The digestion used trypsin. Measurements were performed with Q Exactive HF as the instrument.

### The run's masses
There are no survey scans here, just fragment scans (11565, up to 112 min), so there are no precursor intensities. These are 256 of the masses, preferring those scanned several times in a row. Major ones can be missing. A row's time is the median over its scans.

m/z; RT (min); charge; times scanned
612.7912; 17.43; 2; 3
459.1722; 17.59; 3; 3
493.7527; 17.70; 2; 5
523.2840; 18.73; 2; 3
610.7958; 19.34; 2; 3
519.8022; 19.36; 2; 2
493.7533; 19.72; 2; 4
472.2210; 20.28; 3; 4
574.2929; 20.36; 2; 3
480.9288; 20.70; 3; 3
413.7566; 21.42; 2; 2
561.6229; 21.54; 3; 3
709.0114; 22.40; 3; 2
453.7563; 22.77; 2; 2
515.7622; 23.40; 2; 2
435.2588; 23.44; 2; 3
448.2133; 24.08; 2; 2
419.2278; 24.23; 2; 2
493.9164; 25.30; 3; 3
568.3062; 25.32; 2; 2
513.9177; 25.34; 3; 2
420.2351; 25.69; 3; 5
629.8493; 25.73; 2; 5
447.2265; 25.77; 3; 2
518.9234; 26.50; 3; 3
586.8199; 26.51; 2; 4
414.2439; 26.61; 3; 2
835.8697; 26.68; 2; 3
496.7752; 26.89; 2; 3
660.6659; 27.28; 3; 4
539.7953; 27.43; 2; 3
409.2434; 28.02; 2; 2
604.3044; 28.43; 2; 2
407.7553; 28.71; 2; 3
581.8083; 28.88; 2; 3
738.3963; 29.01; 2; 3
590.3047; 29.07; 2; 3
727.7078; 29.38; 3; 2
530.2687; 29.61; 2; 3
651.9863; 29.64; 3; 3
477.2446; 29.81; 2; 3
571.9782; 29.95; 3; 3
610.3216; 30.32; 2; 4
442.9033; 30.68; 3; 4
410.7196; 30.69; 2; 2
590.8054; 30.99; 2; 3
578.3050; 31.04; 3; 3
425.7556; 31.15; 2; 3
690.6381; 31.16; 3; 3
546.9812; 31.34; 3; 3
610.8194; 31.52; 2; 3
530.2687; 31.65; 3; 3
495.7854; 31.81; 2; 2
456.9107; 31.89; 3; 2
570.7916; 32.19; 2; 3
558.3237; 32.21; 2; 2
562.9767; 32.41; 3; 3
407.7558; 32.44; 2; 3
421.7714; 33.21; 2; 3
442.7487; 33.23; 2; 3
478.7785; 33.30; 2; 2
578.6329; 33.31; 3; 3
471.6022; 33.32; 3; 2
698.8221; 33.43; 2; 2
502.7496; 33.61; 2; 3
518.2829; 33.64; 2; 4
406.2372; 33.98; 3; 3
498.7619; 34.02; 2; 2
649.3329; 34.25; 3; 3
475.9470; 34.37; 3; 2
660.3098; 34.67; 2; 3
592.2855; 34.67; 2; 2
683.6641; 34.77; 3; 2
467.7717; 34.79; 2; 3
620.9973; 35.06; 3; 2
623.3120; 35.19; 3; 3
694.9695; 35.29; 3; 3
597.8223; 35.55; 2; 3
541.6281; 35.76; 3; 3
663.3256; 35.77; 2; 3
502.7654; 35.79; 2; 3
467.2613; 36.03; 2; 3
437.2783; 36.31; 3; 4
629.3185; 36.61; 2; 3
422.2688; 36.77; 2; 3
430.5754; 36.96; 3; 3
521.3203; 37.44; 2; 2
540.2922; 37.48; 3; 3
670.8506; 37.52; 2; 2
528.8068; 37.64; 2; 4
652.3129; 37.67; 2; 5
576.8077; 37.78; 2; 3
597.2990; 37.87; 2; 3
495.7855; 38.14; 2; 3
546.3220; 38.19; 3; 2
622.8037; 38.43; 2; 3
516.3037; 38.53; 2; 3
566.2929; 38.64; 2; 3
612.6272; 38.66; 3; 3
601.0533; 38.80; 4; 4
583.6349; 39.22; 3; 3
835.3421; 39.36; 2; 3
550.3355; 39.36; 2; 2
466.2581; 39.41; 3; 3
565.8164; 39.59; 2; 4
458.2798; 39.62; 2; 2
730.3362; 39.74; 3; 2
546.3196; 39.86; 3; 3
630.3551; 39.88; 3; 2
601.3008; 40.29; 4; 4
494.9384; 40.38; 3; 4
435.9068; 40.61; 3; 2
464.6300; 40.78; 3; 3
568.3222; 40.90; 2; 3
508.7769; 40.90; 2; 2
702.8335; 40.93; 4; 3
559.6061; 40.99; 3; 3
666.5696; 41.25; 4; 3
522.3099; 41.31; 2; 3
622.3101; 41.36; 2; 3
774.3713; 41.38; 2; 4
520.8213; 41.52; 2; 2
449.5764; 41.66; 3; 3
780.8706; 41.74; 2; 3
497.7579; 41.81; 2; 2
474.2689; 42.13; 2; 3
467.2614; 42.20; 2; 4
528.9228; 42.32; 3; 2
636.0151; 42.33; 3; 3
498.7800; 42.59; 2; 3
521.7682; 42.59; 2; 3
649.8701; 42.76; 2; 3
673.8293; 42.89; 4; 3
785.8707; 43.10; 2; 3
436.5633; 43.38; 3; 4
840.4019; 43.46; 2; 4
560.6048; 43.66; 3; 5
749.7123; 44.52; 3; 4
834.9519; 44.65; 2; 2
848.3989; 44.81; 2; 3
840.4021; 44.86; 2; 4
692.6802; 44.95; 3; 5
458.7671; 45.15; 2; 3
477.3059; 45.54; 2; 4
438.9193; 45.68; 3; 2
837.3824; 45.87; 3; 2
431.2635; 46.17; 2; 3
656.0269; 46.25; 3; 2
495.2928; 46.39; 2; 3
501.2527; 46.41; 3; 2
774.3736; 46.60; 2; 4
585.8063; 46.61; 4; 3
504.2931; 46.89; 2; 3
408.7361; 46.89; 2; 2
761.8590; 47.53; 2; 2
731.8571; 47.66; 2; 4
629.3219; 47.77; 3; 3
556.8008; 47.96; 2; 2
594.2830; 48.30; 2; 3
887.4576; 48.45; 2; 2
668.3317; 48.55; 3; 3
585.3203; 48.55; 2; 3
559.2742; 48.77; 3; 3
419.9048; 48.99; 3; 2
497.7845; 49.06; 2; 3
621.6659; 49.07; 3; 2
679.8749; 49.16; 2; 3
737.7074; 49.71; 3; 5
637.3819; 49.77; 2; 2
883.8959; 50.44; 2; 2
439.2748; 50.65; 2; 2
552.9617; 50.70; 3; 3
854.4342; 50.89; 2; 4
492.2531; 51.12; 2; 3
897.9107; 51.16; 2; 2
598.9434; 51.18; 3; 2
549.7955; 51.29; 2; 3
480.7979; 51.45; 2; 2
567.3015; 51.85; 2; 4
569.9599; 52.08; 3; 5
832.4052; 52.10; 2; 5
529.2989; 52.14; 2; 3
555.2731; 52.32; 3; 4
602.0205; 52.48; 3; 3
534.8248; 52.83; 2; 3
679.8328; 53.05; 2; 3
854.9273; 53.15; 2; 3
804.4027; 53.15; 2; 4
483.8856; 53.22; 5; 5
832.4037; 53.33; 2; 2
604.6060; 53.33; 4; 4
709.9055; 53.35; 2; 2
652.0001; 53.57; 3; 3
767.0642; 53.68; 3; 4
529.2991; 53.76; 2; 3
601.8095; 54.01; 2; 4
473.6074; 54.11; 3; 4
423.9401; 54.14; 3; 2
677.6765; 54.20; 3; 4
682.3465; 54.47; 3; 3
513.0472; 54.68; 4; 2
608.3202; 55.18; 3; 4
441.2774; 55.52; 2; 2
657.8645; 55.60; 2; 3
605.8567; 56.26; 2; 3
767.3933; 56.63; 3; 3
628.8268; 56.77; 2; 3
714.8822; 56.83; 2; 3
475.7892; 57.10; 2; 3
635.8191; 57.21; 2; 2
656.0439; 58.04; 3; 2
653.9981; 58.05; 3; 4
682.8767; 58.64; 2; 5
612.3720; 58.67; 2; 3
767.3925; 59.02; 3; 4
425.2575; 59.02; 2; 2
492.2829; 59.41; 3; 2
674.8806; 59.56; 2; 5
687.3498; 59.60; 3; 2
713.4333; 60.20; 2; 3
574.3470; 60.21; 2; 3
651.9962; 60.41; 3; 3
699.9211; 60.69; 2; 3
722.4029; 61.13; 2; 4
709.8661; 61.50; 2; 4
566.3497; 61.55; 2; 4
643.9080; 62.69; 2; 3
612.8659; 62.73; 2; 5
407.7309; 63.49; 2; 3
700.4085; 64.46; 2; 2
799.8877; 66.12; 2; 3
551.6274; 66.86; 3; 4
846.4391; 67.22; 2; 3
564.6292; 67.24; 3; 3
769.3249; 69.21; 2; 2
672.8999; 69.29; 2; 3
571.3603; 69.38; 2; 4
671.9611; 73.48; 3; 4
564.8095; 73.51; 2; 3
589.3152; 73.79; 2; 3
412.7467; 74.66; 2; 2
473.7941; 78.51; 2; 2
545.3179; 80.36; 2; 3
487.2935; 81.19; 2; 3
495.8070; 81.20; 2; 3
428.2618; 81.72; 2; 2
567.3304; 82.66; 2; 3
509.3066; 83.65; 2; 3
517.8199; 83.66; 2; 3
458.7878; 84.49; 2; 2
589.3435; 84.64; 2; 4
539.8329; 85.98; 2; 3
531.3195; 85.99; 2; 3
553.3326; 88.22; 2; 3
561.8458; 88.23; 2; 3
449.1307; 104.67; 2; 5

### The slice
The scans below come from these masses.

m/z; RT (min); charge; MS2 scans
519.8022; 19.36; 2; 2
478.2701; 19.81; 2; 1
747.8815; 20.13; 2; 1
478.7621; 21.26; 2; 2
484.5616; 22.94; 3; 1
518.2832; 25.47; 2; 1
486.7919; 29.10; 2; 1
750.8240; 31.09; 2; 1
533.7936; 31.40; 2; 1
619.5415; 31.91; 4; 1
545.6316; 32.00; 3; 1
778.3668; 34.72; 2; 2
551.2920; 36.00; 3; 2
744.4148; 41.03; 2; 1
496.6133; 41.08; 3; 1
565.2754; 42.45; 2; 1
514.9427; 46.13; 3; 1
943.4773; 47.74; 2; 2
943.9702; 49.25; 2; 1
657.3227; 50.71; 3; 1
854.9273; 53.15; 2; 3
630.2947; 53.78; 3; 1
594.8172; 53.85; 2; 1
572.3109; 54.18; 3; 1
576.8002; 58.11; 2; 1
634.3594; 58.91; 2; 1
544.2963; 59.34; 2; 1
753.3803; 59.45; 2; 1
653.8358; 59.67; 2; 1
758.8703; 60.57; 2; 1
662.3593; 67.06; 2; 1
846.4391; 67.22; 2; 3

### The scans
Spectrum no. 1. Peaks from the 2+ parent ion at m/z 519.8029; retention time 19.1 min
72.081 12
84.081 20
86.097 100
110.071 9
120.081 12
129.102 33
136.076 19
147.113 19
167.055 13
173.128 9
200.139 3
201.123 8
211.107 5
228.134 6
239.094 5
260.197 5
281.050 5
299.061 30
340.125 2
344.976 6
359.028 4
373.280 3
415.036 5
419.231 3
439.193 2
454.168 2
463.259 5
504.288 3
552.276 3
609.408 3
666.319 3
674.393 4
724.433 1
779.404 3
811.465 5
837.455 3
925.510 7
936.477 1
Proposed sequence: INSDHVLLK (confidence 0.85) / LNSDHVLLK (confidence 0.10)
Peak annotations, assuming the first: 147.113 (y1 +K), 260.197 (y2 +L), 373.280 (y3 +L), 609.408 (y5 +HV), 724.433 (y6 +D), 811.465 (y7 +S), 925.510 (y8 +N), 463.259 (y8++), 228.134 (b2 +IN), 666.319 (b6), 779.404 (b7 +L), 129.102 (y1-H2O), 211.107 (b2-NH3), 200.139 (a2), 340.125 (SDH internal), 439.193 (SDHV internal), 454.168 (NSDH internal), 72.081 (Imm-V), 84.081 (Imm-K-NH3), 86.097 (Imm-L/I), 110.071 (Imm-H)

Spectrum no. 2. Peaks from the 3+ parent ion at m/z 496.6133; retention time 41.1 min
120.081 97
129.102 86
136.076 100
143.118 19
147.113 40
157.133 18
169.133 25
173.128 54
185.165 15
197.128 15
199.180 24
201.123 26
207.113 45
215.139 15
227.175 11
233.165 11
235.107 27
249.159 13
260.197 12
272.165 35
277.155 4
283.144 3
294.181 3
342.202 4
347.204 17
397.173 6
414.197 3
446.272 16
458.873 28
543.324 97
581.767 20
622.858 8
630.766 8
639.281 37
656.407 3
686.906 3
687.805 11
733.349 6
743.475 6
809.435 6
Proposed sequence: AYIAQGEVIPVATR (confidence 0.90)
Peak annotations: 347.204 (y3 +ATR), 446.272 (y4 +V), 543.324 (y5 +P), 272.165 (y5++), 656.407 (y6 +I), 235.107 (b2 +AY), 733.349 (b7), 207.113 (a2), 342.202 (EVI internal), 414.197 (QGEV internal), 136.076 (Imm-Y)

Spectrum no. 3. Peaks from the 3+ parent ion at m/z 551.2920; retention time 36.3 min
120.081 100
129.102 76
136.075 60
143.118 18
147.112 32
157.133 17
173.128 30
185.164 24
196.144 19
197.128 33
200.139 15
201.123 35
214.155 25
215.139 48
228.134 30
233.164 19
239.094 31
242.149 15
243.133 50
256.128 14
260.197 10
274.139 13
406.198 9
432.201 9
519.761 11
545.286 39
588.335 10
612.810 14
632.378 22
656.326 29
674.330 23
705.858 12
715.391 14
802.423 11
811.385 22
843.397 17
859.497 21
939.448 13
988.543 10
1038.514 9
Proposed sequence: QLVSSVVQHELC[+57.0215]PR (confidence 0.99)
Peak annotations: 432.201 (y3 +C[+57.0215]PR), 545.286 (y4 +L), 674.330 (y5 +E), 811.385 (y6 +H), 406.198 (y6++), 939.448 (y7 +Q), 1038.514 (y8 +V), 519.761 (y8++), 612.810 (y10++ +SV), 656.326 (y11++ +S), 705.858 (y12++ +V), 242.149 (b2 +QL), 214.155 (a2), 256.128 (VSS-H2O internal), 274.139 (VSS internal)

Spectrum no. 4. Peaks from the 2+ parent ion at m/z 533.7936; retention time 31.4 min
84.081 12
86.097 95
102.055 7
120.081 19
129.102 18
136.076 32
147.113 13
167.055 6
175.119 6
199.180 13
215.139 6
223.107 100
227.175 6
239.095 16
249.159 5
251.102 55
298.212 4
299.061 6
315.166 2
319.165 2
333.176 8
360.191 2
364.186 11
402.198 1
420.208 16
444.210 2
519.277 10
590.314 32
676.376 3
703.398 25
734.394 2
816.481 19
Proposed sequence: SYLIAVSGEK (confidence 0.99)
Peak annotations: 147.113 (y1 +K), 333.176 (y3 +GE), 420.208 (y4 +S), 519.277 (y5 +V), 590.314 (y6 +A), 703.398 (y7 +I), 816.481 (y8 +L), 251.102 (b2 +SY), 364.186 (b3 +L), 129.102 (y1-H2O), 315.166 (y3-H2O), 402.198 (y4-H2O), 223.107 (a2), 199.180 (LI-CO internal), 227.175 (LI internal), 298.212 (LIA internal), 84.081 (Imm-K-NH3), 86.097 (Imm-L/I), 102.055 (Imm-E), 136.076 (Imm-Y)

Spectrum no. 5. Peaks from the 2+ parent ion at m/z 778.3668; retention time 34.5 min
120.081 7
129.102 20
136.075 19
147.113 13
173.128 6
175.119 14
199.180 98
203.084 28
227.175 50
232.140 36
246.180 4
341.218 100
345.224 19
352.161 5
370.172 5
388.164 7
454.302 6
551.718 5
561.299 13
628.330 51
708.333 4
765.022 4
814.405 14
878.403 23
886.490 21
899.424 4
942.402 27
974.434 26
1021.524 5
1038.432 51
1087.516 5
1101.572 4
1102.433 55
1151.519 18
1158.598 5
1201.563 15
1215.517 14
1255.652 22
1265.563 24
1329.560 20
Proposed sequence: IINIC[+57.0215]SM[+15.9949]M[+15.9949]SELGR (confidence 0.99)
Peak annotations: 175.119 (y1 +R), 232.140 (y2 +G), 345.224 (y3 +L), 561.299 (y5 +SE), 708.333 (y6 +M[+15.9949]), 942.402 (y8 +SM[+15.9949]), 1102.433 (y9 +C[+57.0215]), 551.718 (y9++), 1215.517 (y10 +I), 1329.560 (y11 +N), 227.175 (b2 +II), 341.218 (b3 +N), 454.302 (b4 +I), 878.403 (y8-CH4SO), 1038.432 (y9-CH4SO), 1151.519 (y10-CH4SO), 1265.563 (y11-CH4SO), 199.180 (a2), 388.164 (NIC[+57.0215] internal)

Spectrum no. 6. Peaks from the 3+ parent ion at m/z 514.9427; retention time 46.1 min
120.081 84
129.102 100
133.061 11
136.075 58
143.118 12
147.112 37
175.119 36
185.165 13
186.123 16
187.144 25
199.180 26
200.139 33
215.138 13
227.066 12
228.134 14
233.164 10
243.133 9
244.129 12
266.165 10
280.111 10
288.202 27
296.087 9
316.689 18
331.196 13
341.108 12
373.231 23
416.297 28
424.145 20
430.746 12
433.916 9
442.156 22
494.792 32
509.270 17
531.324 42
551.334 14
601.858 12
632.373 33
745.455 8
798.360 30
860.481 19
Proposed sequence: YDYLKDILSK[+42.0106]SR (confidence 0.80)
Peak annotations: 175.119 (y1 +R), 632.373 (y5), 316.689 (y5++), 745.455 (y6 +I), 373.231 (y6++), 860.481 (y7 +D), 430.746 (y7++), 494.792 (y8++ +K), 551.334 (y9++ +L), 442.156 (b3 +YDY), 798.360 (b6 +LKD), 424.145 (b3-H2O), 509.270 (prec-NH3+++), 136.075 (Imm-Y), 143.118 (Imm-K(ac))

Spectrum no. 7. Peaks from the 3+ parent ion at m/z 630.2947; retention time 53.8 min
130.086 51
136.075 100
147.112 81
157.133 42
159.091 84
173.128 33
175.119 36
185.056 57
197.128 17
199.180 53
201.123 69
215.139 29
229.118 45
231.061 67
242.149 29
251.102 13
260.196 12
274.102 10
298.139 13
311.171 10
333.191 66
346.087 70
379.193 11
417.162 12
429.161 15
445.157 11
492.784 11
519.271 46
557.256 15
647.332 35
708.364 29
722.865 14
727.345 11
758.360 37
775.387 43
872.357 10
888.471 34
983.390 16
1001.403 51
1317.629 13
Proposed sequence: DDDVKPDSELQQWWK (confidence 0.99)
Peak annotations: 147.112 (y1 +K), 333.191 (y2 +W), 519.271 (y3 +W), 647.332 (y4 +Q), 775.387 (y5 +Q), 888.471 (y6 +L), 722.865 (y11++), 231.061 (b2 +DD), 346.087 (b3 +D), 445.157 (b4 +V), 872.357 (b8), 1001.403 (b9 +E), 130.086 (y1-NH3), 758.360 (y5-NH3), 983.390 (b9-H2O), 417.162 (a4), 242.149 (LQ internal), 429.161 (PDSE internal), 159.091 (Imm-W)

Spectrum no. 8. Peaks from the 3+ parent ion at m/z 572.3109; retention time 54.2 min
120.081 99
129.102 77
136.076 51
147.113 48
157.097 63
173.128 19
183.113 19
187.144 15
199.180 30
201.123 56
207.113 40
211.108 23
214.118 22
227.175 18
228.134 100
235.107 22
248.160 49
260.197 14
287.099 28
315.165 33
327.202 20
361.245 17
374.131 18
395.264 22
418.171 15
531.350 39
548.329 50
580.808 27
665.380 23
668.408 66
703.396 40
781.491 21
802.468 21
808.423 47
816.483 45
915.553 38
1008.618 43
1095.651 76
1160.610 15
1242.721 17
Proposed sequence: VGGGDSFSGGLIHGLLTK (confidence 0.99)
Peak annotations: 147.113 (y1 +K), 248.160 (y2 +T), 361.245 (y3 +L), 531.350 (y5 +GL), 668.408 (y6 +H), 781.491 (y7 +I), 1008.618 (y10 +GGL), 1095.651 (y11 +S), 548.329 (y11++), 1242.721 (y12 +F), 665.380 (y13++ +S), 808.423 (y17++), 157.097 (b2 +VG), 214.118 (b3 +G), 129.102 (a2), 199.180 (LI-CO internal), 207.113 (SF-CO internal), 227.175 (LI internal), 228.134 (GGL internal), 235.107 (SF internal), 287.099 (GGGD internal), 315.165 (SGGL internal), 120.081 (Imm-F)

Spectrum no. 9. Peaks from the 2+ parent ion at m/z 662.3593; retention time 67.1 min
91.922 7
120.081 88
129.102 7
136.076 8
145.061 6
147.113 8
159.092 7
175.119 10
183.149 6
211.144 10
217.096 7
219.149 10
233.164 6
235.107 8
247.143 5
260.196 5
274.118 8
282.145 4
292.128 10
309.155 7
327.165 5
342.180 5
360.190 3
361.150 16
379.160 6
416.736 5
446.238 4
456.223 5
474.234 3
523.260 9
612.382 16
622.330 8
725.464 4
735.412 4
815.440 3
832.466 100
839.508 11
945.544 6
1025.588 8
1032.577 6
Proposed sequence: GSFSLPLVFNSR (confidence 0.99)
Peak annotations: 175.119 (y1 +R), 523.260 (y4 +FNS), 622.330 (y5 +V), 735.412 (y6 +L), 832.466 (y7 +P), 416.736 (y7++), 945.544 (y8 +L), 1032.577 (y9 +S), 145.061 (b2 +GS), 292.128 (b3 +F), 379.160 (b4 +S), 815.440 (y7-NH3), 274.118 (b3-H2O), 361.150 (b4-H2O), 474.234 (b5-H2O), 183.149 (LP-CO internal), 211.144 (LP internal), 217.096 (SF-H2O internal), 219.149 (VF-CO internal), 235.107 (SF internal), 247.143 (VF internal), 120.081 (Imm-F)

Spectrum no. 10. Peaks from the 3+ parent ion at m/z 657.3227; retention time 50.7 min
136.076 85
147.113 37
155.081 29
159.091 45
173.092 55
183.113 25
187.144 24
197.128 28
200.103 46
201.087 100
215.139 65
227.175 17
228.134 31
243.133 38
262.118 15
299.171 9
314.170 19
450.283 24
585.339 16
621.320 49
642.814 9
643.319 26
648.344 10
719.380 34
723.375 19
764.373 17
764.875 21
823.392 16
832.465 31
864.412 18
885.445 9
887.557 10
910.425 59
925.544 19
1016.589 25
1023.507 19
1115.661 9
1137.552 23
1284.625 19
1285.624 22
Proposed sequence: AELEGSVFNLSEEDFRK (confidence 0.99)
Peak annotations: 147.113 (y1 +K), 450.283 (y3 +FR), 823.392 (y6 +EED), 910.425 (y7 +S), 1023.507 (y8 +L), 1137.552 (y9 +N), 1284.625 (y10 +F), 642.814 (y10++), 764.373 (y13++ +GSV), 885.445 (y15++ +LE), 201.087 (b2 +AE), 314.170 (b3 +L), 173.092 (a2), 764.875 (y13++ iso1), 1285.624 (y10 iso1)

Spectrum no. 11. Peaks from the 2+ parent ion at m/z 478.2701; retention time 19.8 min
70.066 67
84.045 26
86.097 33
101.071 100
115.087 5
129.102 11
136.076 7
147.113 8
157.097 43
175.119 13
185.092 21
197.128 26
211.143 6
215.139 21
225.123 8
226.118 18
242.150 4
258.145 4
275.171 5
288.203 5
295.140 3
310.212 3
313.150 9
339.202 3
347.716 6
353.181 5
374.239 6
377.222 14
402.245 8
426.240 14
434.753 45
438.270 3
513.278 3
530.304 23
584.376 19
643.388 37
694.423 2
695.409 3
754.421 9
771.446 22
Proposed sequence: SPQLQNLR (confidence 0.99)
Peak annotations: 175.119 (y1 +R), 288.203 (y2 +L), 402.245 (y3 +N), 530.304 (y4 +Q), 643.388 (y5 +L), 771.446 (y6 +Q), 434.753 (y7++ +P), 185.092 (b2 +SP), 313.150 (b3 +Q), 513.278 (y4-NH3), 754.421 (y6-NH3), 295.140 (b3-H2O), 157.097 (a2), 226.118 (PQ internal), 242.150 (QL internal), 339.202 (PQL internal), 70.066 (Imm-P), 84.045 (Imm-Q-NH3), 86.097 (Imm-L/I), 101.071 (Imm-Q)

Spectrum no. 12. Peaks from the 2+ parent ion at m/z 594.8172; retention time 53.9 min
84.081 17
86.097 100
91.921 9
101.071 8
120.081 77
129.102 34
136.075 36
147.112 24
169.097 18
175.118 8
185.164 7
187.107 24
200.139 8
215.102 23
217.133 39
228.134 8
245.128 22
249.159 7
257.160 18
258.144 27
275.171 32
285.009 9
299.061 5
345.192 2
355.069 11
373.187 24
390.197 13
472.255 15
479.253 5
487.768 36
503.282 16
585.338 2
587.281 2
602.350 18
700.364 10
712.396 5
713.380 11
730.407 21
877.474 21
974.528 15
Proposed sequence: VDPFQVLDQK (confidence 0.99)
Peak annotations: 147.112 (y1 +K), 275.171 (y2 +Q), 390.197 (y3 +D), 503.282 (y4 +L), 602.350 (y5 +V), 730.407 (y6 +Q), 877.474 (y7 +F), 974.528 (y8 +P), 487.768 (y8++), 215.102 (b2 +VD), 587.281 (b5 +PFQ), 129.102 (y1-H2O), 257.160 (y2-H2O), 258.144 (y2-NH3), 712.396 (y6-H2O), 713.380 (y6-NH3), 479.253 (y8-NH3++), 187.107 (a2), 200.139 (QV-CO internal), 217.133 (PF-CO internal), 228.134 (QV internal), 245.128 (PF internal), 373.187 (PFQ internal), 472.255 (PFQV internal), 585.338 (PFQVL internal), 700.364 (PFQVLD internal), 84.081 (Imm-K-NH3), 86.097 (Imm-L/I), 101.071 (Imm-Q), 120.081 (Imm-F)

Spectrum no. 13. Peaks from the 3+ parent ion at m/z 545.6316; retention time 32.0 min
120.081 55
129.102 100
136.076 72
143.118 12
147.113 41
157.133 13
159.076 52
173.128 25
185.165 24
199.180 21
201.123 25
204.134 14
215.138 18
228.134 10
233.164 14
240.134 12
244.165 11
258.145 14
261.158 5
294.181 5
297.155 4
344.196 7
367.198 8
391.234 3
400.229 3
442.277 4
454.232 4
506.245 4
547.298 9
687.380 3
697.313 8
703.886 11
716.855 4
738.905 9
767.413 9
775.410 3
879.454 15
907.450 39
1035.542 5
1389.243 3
Proposed sequence: TGAGSLLKPLNSEYGK (confidence 0.99)
Peak annotations: 147.113 (y1 +K), 204.134 (y2 +G), 367.198 (y3 +Y), 697.313 (y6 +NSE), 907.450 (y8 +PL), 454.232 (y8++), 1035.542 (y9 +K), 738.905 (y14++), 767.413 (y15++ +G), 159.076 (b2 +TG), 129.102 (y1-H2O), 240.134 (GSL-H2O internal), 258.145 (GSL internal), 136.076 (Imm-Y)

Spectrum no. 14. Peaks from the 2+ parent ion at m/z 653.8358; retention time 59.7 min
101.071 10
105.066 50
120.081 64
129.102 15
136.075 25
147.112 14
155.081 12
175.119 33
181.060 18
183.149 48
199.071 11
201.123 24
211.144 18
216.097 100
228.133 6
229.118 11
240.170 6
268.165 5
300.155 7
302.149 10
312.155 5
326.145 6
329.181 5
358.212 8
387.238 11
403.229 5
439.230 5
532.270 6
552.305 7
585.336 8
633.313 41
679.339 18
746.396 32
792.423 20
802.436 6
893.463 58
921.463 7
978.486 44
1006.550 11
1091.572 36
Proposed sequence: SQLGEIFELDR (confidence 0.99)
Peak annotations: 175.119 (y1 +R), 403.229 (y3 +LD), 532.270 (y4 +E), 679.339 (y5 +F), 792.423 (y6 +I), 921.463 (y7 +E), 978.486 (y8 +G), 1091.572 (y9 +L), 216.097 (b2 +SQ), 329.181 (b3 +L), 199.071 (b2-NH3), 312.155 (b3-NH3), 201.123 (LD-CO internal), 229.118 (LD internal), 300.155 (LGE internal), 101.071 (Imm-Q), 120.081 (Imm-F)

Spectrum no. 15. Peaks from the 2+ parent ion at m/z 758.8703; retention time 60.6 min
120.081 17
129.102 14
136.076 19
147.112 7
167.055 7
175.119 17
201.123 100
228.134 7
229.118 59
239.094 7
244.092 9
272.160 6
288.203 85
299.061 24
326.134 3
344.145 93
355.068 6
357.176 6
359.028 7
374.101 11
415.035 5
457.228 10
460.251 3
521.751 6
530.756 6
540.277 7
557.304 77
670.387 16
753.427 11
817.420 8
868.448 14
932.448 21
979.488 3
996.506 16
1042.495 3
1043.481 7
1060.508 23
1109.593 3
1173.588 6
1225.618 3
Proposed sequence: DLDIQDM[+15.9949]LPGDLR (confidence 0.99)
Peak annotations: 175.119 (y1 +R), 288.203 (y2 +L), 460.251 (y4 +GD), 557.304 (y5 +P), 670.387 (y6 +L), 817.420 (y7 +M[+15.9949]), 932.448 (y8 +D), 1060.508 (y9 +Q), 530.756 (y9++), 1173.588 (y10 +I), 229.118 (b2 +DL), 344.145 (b3 +D), 457.228 (b4 +I), 540.277 (y5-NH3), 753.427 (y7-CH4SO), 868.448 (y8-CH4SO), 996.506 (y9-CH4SO), 1042.495 (y9-H2O), 1043.481 (y9-NH3), 521.751 (y9-H2O++), 1109.593 (y10-CH4SO), 326.134 (b3-H2O), 201.123 (a2), 244.092 (QD internal), 357.176 (DIQ internal)

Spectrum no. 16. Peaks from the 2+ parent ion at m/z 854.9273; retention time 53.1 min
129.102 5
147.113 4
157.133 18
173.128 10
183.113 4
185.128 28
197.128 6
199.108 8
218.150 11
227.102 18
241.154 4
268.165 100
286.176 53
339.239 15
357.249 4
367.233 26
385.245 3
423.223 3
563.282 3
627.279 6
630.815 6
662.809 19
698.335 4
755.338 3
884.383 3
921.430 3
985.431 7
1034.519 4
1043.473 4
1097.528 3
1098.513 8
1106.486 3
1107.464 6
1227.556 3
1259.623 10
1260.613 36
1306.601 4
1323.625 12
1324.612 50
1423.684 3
Proposed sequence: ALTVPELTQ[+0.9840]QM[+15.9949]FDAK (confidence 0.95) / ALTVPELTQQ[+0.9840]M[+15.9949]FDAK (confidence 0.05)
Peak annotations, assuming the first: 147.113 (y1 +K), 218.150 (y2 +A), 627.279 (y5 +M[+15.9949]FD), 755.338 (y6 +Q), 884.383 (y7 +Q[+0.9840]), 985.431 (y8 +T), 1098.513 (y9 +L), 1227.556 (y10 +E), 1324.612 (y11 +P), 662.809 (y11++), 1423.684 (y12 +V), 185.128 (b2 +AL), 286.176 (b3 +T), 385.245 (b4 +V), 129.102 (y1-H2O), 563.282 (y5-CH4SO), 921.430 (y8-CH4SO), 1034.519 (y9-CH4SO), 1260.613 (y11-CH4SO), 1306.601 (y11-H2O), 268.165 (b3-H2O), 367.233 (b4-H2O), 157.133 (a2), 357.249 (a4), 197.128 (VP internal), 199.108 (PE-CO internal), 227.102 (PE internal), 698.335 (PELTQ[+0.9840]Q internal)

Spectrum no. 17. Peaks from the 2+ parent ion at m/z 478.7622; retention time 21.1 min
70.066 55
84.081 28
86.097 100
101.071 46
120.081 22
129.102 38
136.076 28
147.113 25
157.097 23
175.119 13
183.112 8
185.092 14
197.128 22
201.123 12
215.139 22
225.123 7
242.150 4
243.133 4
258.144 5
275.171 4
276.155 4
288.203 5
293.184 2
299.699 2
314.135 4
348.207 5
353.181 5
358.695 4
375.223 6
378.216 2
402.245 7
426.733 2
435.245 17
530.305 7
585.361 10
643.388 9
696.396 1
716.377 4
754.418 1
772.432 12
Compared with scan 11, the neutral mass is about 0.98 Da heavier. Shared peaks include that scan's b2, y1, y2, y3, y4 and y5. Moved by the same mass, divided by the ion's charge: that scan's b3 to 314.135, y6 to 772.432, y7++ to 435.245.
Proposed sequence: SPQ[+0.9840]LQNLR (confidence 0.99)
Peak annotations: 175.119 (y1 +R), 288.203 (y2 +L), 402.245 (y3 +N), 530.305 (y4 +Q), 643.388 (y5 +L), 772.432 (y6 +Q[+0.9840]), 435.245 (y7++ +P), 185.092 (b2 +SP), 314.135 (b3 +Q[+0.9840]), 426.733 (y7-NH3++), 157.097 (a2), 215.139 (Q[+0.9840]L-CO internal), 242.150 (LQ internal), 243.133 (Q[+0.9840]L internal), 70.066 (Imm-P), 86.097 (Imm-L/I), 101.071 (Imm-Q)

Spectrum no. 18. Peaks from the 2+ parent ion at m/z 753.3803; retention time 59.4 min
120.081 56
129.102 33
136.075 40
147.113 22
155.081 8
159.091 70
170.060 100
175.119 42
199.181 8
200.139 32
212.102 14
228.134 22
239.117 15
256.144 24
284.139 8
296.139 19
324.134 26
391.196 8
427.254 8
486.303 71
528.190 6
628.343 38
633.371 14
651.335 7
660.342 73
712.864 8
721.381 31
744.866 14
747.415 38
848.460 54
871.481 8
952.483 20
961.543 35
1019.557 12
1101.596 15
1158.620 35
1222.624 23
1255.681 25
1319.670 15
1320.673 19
Proposed sequence: WPGGM[+15.9949]LTNFPTIR (confidence 0.99)
Peak annotations: 175.119 (y1 +R), 486.303 (y4 +PTI), 633.371 (y5 +F), 747.415 (y6 +N), 848.460 (y7 +T), 961.543 (y8 +L), 1222.624 (y11 +GGM[+15.9949]), 1319.670 (y12 +P), 660.342 (y12++), 284.139 (b2 +WP), 1101.596 (y10-CH4SO), 1158.620 (y11-CH4SO), 1255.681 (y12-CH4SO), 628.343 (y12-CH4SO++), 651.335 (y12-H2O++), 256.144 (a2), 721.381 (prec-CH4SO++), 744.866 (prec-NH3++), 155.081 (PG internal), 212.102 (PGG internal), 120.081 (Imm-F), 159.091 (Imm-W), 1320.673 (y12 iso1)

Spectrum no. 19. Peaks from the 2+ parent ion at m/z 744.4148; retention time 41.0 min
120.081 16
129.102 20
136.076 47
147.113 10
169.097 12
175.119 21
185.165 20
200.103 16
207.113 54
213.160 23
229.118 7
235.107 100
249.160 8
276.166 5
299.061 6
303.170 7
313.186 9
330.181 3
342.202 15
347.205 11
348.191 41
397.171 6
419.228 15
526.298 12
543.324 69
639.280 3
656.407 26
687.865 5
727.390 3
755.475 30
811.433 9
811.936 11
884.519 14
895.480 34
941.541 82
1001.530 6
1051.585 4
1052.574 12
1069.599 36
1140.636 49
The same neutral mass as scan 2, in a different charge state and at about the same time. Recurring here: that scan's b2, y3, y5 and y6.
Proposed sequence: AYIAQGEVIPVATR (confidence 0.99)
Peak annotations: 175.119 (y1 +R), 276.166 (y2 +T), 347.205 (y3 +A), 543.324 (y5 +PV), 656.407 (y6 +I), 755.475 (y7 +V), 884.519 (y8 +E), 941.541 (y9 +G), 1069.599 (y10 +Q), 1140.636 (y11 +A), 235.107 (b2 +AY), 348.191 (b3 +I), 419.228 (b4 +A), 526.298 (y5-NH3), 1051.585 (y10-H2O), 1052.574 (y10-NH3), 330.181 (b3-H2O), 207.113 (a2), 185.165 (VI-CO internal), 200.103 (AQ internal), 213.160 (VI internal), 229.118 (EV internal), 313.186 (IAQ internal), 342.202 (EVI internal), 136.076 (Imm-Y)

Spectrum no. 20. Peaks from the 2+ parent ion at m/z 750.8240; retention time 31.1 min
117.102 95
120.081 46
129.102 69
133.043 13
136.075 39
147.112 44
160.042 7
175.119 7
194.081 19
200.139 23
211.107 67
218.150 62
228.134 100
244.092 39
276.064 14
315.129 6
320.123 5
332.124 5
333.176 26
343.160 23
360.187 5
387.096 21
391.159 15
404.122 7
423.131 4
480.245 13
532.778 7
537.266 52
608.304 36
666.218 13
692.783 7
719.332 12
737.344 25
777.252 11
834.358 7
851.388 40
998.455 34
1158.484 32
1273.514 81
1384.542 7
Proposed sequence: VQDC[+57.0215]FNEAGFDAK (confidence 0.99)
Peak annotations: 147.112 (y1 +K), 218.150 (y2 +A), 333.176 (y3 +D), 480.245 (y4 +F), 537.266 (y5 +G), 608.304 (y6 +A), 737.344 (y7 +E), 851.388 (y8 +N), 998.455 (y9 +F), 1158.484 (y10 +C[+57.0215]), 1273.514 (y11 +D), 228.134 (b2 +VQ), 343.160 (b3 +D), 129.102 (y1-H2O), 719.332 (y7-H2O), 834.358 (y8-NH3), 1384.542 (y12-NH3), 211.107 (b2-NH3), 200.139 (a2), 244.092 (QD internal), 276.064 (DC[+57.0215] internal), 315.129 (NEA internal), 320.123 (GFD internal), 391.159 (FNE internal), 404.122 (QDC[+57.0215] internal), 423.131 (DC[+57.0215]F internal), 120.081 (Imm-F), 133.043 (Imm-C(cam))

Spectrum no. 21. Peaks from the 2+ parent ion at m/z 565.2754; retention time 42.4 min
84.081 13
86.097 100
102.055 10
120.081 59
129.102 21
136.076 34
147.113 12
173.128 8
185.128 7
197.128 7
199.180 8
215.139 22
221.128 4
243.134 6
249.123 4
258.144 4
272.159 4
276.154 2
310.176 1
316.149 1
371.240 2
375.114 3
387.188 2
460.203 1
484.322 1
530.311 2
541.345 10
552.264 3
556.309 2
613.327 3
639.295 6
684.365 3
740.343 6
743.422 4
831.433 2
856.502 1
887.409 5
Proposed sequence: ELFTSFEEK (confidence 0.99)
Peak annotations: 147.113 (y1 +K), 276.154 (y2 +E), 552.264 (y4 +FE), 639.295 (y5 +S), 740.343 (y6 +T), 887.409 (y7 +F), 243.134 (b2 +EL), 129.102 (y1-H2O), 258.144 (y2-H2O), 387.188 (y3-H2O), 102.055 (a1), 215.139 (a2), 221.128 (FT-CO internal), 249.123 (FT internal), 84.081 (Imm-K-NH3), 86.097 (Imm-L/I), 120.081 (Imm-F)

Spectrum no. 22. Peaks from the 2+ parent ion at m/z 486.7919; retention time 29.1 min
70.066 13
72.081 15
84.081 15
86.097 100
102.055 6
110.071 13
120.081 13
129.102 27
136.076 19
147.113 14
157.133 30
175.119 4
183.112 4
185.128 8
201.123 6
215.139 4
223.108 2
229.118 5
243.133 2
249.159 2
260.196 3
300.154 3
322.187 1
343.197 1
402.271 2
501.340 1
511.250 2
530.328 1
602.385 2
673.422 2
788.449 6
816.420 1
Proposed sequence: ALDATVAAIK (confidence 0.99)
Peak annotations: 147.113 (y1 +K), 260.196 (y2 +I), 402.271 (y4 +AA), 501.340 (y5 +V), 602.385 (y6 +T), 673.422 (y7 +A), 788.449 (y8 +D), 185.128 (b2 +AL), 300.154 (b3 +D), 129.102 (y1-H2O), 157.133 (a2), 183.112 (TV-H2O internal), 201.123 (TV internal), 229.118 (LD internal), 343.197 (ATVA internal), 72.081 (Imm-V), 84.081 (Imm-K-NH3), 86.097 (Imm-L/I)

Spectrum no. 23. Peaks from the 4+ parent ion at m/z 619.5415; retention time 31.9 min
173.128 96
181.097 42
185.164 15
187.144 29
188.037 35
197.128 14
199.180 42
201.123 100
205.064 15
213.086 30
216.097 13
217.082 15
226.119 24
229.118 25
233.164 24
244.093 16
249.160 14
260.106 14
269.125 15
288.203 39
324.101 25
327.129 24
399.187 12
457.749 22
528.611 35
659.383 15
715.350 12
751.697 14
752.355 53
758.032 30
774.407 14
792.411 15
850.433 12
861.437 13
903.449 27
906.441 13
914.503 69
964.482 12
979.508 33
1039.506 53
Proposed sequence: GM[+15.9949]QDTVEDFKNKYEDEINKR (confidence 0.90)
Peak annotations: 659.383 (y5), 774.407 (y6 +D), 903.449 (y7 +E), 792.411 (y12++), 528.611 (y12+++), 205.064 (b2 +GM[+15.9949]), 269.125 (b3-CH4SO)

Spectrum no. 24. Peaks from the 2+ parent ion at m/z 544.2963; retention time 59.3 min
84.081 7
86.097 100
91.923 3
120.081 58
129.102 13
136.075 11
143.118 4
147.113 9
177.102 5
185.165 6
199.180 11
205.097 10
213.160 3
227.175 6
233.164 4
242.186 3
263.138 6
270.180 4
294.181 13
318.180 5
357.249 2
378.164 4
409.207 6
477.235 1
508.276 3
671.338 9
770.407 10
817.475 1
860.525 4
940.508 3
Proposed sequence: FGIVYVDFK (confidence 0.99)
Peak annotations: 147.113 (y1 +K), 294.181 (y2 +F), 409.207 (y3 +D), 508.276 (y4 +V), 671.338 (y5 +Y), 770.407 (y6 +V), 940.508 (y8 +GI), 205.097 (b2 +FG), 318.180 (b3 +I), 129.102 (y1-H2O), 177.102 (a2), 185.165 (IV-CO internal), 213.160 (IV internal), 263.138 (VY internal), 270.180 (GIV internal), 378.164 (YVD internal), 477.235 (VYVD internal), 84.081 (Imm-K-NH3), 86.097 (Imm-L/I), 120.081 (Imm-F), 136.075 (Imm-Y)

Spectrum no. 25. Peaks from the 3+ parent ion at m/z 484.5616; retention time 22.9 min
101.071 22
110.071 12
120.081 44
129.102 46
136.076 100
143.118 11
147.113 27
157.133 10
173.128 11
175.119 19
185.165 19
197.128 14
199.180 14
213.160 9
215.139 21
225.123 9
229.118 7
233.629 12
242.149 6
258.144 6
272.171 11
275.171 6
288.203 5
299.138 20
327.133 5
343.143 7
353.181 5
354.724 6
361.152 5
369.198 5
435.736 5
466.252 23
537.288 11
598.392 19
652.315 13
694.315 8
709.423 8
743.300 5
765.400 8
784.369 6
Proposed sequence: YYC[+57.0215]TVIDAPGHR (confidence 0.95)
Peak annotations: 175.119 (y1 +R), 369.198 (y3 +GH), 466.252 (y4 +P), 233.629 (y4++), 537.288 (y5 +A), 652.315 (y6 +D), 765.400 (y7 +I), 327.133 (b2 +YY), 299.138 (a2), 343.143 (C[+57.0215]TV-H2O internal), 361.152 (C[+57.0215]TV internal), 110.071 (Imm-H), 136.076 (Imm-Y)

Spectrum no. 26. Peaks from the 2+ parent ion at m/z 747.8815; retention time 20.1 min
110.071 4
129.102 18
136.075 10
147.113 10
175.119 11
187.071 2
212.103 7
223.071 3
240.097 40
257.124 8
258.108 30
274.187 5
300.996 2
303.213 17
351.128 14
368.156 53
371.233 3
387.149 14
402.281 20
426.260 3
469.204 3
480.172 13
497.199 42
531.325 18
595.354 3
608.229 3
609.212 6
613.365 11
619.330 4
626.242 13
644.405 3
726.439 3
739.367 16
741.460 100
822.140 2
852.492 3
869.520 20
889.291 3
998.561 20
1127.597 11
Proposed sequence: [-17.0265]-QQQEEQPLEVRK (confidence 0.99)
Peak annotations: 147.113 (y1 +K), 303.213 (y2 +R), 402.281 (y3 +V), 531.325 (y4 +E), 644.405 (y5 +L), 741.460 (y6 +P), 371.233 (y6++), 869.520 (y7 +Q), 998.561 (y8 +E), 1127.597 (y9 +E), 240.097 (b2 +[-17.0265]-QQ), 368.156 (b3 +Q), 497.199 (b4 +E), 626.242 (b5 +E), 129.102 (y1-H2O), 852.492 (y7-NH3), 426.260 (y7-H2O++), 619.330 (y10-H2O++), 223.071 (b2-NH3), 351.128 (b3-NH3), 480.172 (b4-NH3), 608.229 (b5-H2O), 609.212 (b5-NH3), 212.103 (a2), 469.204 (a4), 739.367 (prec-NH3++), 257.124 (QQ internal), 258.108 (QE internal), 387.149 (QEE internal), 595.354 (PLEVR internal)

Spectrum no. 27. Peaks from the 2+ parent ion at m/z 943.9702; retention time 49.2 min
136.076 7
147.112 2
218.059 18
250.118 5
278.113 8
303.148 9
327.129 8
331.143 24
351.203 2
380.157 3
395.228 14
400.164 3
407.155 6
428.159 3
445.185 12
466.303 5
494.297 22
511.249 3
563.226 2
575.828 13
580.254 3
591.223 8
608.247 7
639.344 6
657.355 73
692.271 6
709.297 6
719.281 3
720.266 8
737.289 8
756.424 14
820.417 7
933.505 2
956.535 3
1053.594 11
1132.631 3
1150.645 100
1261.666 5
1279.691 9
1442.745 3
Proposed sequence: C[+57.0215]GINYQ[+0.9840]PPTVVPGGDLAK (confidence 0.99)
Peak annotations: 147.112 (y1 +K), 657.355 (y7), 756.424 (y8 +V), 956.535 (y10 +TV), 1053.594 (y11 +P), 1150.645 (y12 +P), 575.828 (y12++), 1279.691 (y13 +Q[+0.9840]), 1442.745 (y14 +Y), 218.059 (b2 +C[+57.0215]G), 331.143 (b3 +I), 445.185 (b4 +N), 608.247 (b5 +Y), 737.289 (b6 +Q[+0.9840]), 639.344 (y7-H2O), 1132.631 (y12-H2O), 1261.666 (y13-H2O), 428.159 (b4-NH3), 591.223 (b5-NH3), 719.281 (b6-H2O), 720.266 (b6-NH3), 303.148 (a3), 580.254 (a5), 709.297 (a6), 250.118 (NY-CO internal), 278.113 (NY internal), 327.129 (PGGD internal), 395.228 (PPTV internal), 407.155 (NYQ[+0.9840] internal), 494.297 (PPTVV internal), 511.249 (PGGDLA internal), 136.076 (Imm-Y)

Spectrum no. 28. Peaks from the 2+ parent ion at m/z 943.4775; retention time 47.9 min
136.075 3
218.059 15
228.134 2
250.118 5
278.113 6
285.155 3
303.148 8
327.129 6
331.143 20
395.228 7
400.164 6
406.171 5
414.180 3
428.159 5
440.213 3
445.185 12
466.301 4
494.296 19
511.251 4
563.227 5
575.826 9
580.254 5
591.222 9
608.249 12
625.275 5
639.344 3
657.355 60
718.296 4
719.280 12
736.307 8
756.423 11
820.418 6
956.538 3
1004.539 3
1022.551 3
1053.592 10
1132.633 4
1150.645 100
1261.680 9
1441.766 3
Against scan 27, this peptide measures about 0.99 Da lighter. Recurring here: scan 27's b4, b5, y7, y8, y10, y11, y12 and y12++. Moved by the same mass: scan 27's b6 to 736.307, y14 to 1441.766.
Proposed sequence: C[+57.0215]GINYQPPTVVPGGDLAK (confidence 0.99)
Peak annotations: 657.355 (y7), 756.423 (y8 +V), 956.538 (y10 +TV), 1053.592 (y11 +P), 1150.645 (y12 +P), 575.826 (y12++), 1441.766 (y14 +YQ), 218.059 (b2 +C[+57.0215]G), 331.143 (b3 +I), 445.185 (b4 +N), 608.249 (b5 +Y), 736.307 (b6 +Q), 639.344 (y7-H2O), 1132.633 (y12-H2O), 1261.680 (y13-NH3), 428.159 (b4-NH3), 591.222 (b5-NH3), 718.296 (b6-H2O), 719.280 (b6-NH3), 303.148 (a3), 580.254 (a5), 228.134 (IN internal), 250.118 (NY-CO internal), 278.113 (NY internal), 285.155 (GIN internal), 327.129 (PGGD internal), 395.228 (PPTV internal), 406.171 (NYQ internal), 440.213 (PGGDL internal), 494.296 (PPTVV internal), 511.251 (PGGDLA internal), 136.075 (Imm-Y)

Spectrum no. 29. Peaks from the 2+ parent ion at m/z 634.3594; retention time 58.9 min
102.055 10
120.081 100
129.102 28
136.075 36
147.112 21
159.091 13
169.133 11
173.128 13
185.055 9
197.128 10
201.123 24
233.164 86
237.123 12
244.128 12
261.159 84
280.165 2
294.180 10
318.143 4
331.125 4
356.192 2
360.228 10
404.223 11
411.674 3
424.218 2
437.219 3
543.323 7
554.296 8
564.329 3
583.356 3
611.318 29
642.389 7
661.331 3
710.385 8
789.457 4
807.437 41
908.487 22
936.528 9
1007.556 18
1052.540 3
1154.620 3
Proposed sequence: IFVTPVGPYFK (confidence 0.99)
Peak annotations: 147.112 (y1 +K), 294.180 (y2 +F), 554.296 (y4 +PY), 611.318 (y5 +G), 710.385 (y6 +V), 807.437 (y7 +P), 404.223 (y7++), 908.487 (y8 +T), 1007.556 (y9 +V), 1154.620 (y10 +F), 261.159 (b2 +IF), 360.228 (b3 +V), 129.102 (y1-H2O), 233.164 (a2), 169.133 (PV-CO internal), 173.128 (VT-CO internal), 197.128 (PV internal), 201.123 (VT internal), 318.143 (GPY internal), 661.331 (PVGPYF internal), 120.081 (Imm-F), 136.075 (Imm-Y)

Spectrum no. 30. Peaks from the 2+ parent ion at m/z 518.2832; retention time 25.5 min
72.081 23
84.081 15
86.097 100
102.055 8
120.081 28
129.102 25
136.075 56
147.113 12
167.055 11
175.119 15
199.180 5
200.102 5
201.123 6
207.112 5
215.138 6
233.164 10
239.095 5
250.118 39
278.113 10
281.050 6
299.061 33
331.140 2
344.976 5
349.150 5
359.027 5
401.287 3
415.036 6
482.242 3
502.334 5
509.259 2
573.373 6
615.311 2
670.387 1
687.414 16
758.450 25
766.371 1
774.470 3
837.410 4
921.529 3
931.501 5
Proposed sequence: NYANATILR (confidence 0.99)
Peak annotations: 175.119 (y1 +R), 401.287 (y3 +IL), 502.334 (y4 +T), 573.373 (y5 +A), 687.414 (y6 +N), 758.450 (y7 +A), 278.113 (b2 +NY), 349.150 (b3 +A), 670.387 (y6-NH3), 331.140 (b3-H2O), 250.118 (a2), 215.138 (TI internal), 86.097 (Imm-L/I), 136.075 (Imm-Y)

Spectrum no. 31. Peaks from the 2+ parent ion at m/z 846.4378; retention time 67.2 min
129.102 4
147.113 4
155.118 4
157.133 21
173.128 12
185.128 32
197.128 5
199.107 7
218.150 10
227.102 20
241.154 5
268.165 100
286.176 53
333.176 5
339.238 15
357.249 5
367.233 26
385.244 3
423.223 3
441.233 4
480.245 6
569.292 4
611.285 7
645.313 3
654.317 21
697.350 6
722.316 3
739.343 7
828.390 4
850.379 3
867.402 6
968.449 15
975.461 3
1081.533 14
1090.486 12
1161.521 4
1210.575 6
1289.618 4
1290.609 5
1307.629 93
Relative to scan 16, the neutral mass is about 16.98 Da lighter. Recurring here: scan 16's b2, b3, b4, y1 and y2. Moved by the same mass: scan 16's y7 to 867.402, y8 to 968.449, y9 to 1081.533, y10 to 1210.575, y11 to 1307.629.
Proposed sequence: ALTVPELTQQMFDAK (confidence 0.99)
Peak annotations: 147.113 (y1 +K), 218.150 (y2 +A), 333.176 (y3 +D), 480.245 (y4 +F), 611.285 (y5 +M), 739.343 (y6 +Q), 867.402 (y7 +Q), 968.449 (y8 +T), 1081.533 (y9 +L), 1210.575 (y10 +E), 1307.629 (y11 +P), 654.317 (y11++), 185.128 (b2 +AL), 286.176 (b3 +T), 385.244 (b4 +V), 129.102 (y1-H2O), 722.316 (y6-NH3), 850.379 (y7-NH3), 1289.618 (y11-H2O), 1290.609 (y11-NH3), 645.313 (y11-H2O++), 268.165 (b3-H2O), 367.233 (b4-H2O), 157.133 (a2), 357.249 (a4), 197.128 (VP internal), 199.107 (PE-CO internal), 227.102 (PE internal), 441.233 (PELT internal), 569.292 (PELTQ internal), 697.350 (PELTQQ internal)

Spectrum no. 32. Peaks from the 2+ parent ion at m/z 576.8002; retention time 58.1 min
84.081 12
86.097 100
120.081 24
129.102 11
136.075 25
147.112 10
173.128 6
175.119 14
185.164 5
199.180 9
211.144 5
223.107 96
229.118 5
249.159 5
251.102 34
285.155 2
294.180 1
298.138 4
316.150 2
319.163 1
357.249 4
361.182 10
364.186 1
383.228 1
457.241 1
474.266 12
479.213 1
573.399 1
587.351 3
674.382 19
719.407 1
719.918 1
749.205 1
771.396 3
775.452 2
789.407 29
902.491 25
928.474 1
Proposed sequence: SYLDSILGER (confidence 0.99)
Peak annotations: 175.119 (y1 +R), 361.182 (y3 +GE), 474.266 (y4 +L), 587.351 (y5 +I), 294.180 (y5++), 674.382 (y6 +S), 789.407 (y7 +D), 902.491 (y8 +L), 251.102 (b2 +SY), 364.186 (b3 +L), 479.213 (b4 +D), 457.241 (y4-NH3), 771.396 (y7-H2O), 223.107 (a2), 229.118 (LD internal), 298.138 (LDS-H2O internal), 316.150 (LDS internal), 86.097 (Imm-L/I), 136.075 (Imm-Y)

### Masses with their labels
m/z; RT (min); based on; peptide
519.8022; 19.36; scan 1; INSDHVLLK
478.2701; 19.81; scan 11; SPQLQNLR
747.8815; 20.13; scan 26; [-17.0265]-QQQEEQPLEVRK
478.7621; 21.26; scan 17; SPQ[+0.9840]LQNLR
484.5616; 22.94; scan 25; YYC[+57.0215]TVIDAPGHR
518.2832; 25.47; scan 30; NYANATILR
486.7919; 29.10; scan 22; ALDATVAAIK
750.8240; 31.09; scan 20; VQDC[+57.0215]FNEAGFDAK
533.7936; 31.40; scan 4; SYLIAVSGEK
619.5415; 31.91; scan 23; GM[+15.9949]QDTVEDFKNKYEDEINKR
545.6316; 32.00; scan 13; TGAGSLLKPLNSEYGK
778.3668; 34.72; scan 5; IINIC[+57.0215]SM[+15.9949]M[+15.9949]SELGR
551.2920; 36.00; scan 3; QLVSSVVQHELC[+57.0215]PR
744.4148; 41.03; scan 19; AYIAQGEVIPVATR
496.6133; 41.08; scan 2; AYIAQGEVIPVATR
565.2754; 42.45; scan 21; ELFTSFEEK
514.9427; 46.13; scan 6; YDYLKDILSK[+42.0106]SR (uncertain)
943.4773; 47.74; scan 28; C[+57.0215]GINYQPPTVVPGGDLAK
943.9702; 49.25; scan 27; C[+57.0215]GINYQ[+0.9840]PPTVVPGGDLAK
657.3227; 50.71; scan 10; AELEGSVFNLSEEDFRK
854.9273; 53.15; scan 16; ALTVPELTQ[+0.9840]QM[+15.9949]FDAK (site uncertain)
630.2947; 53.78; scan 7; DDDVKPDSELQQWWK
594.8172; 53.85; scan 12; VDPFQVLDQK
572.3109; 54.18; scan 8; VGGGDSFSGGLIHGLLTK
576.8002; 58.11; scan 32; SYLDSILGER
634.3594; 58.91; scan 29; IFVTPVGPYFK
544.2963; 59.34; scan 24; FGIVYVDFK
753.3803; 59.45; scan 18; WPGGM[+15.9949]LTNFPTIR
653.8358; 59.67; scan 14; SQLGEIFELDR
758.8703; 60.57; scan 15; DLDIQDM[+15.9949]LPGDLR
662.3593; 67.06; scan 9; GSFSLPLVFNSR
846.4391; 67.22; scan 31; ALTVPELTQQMFDAK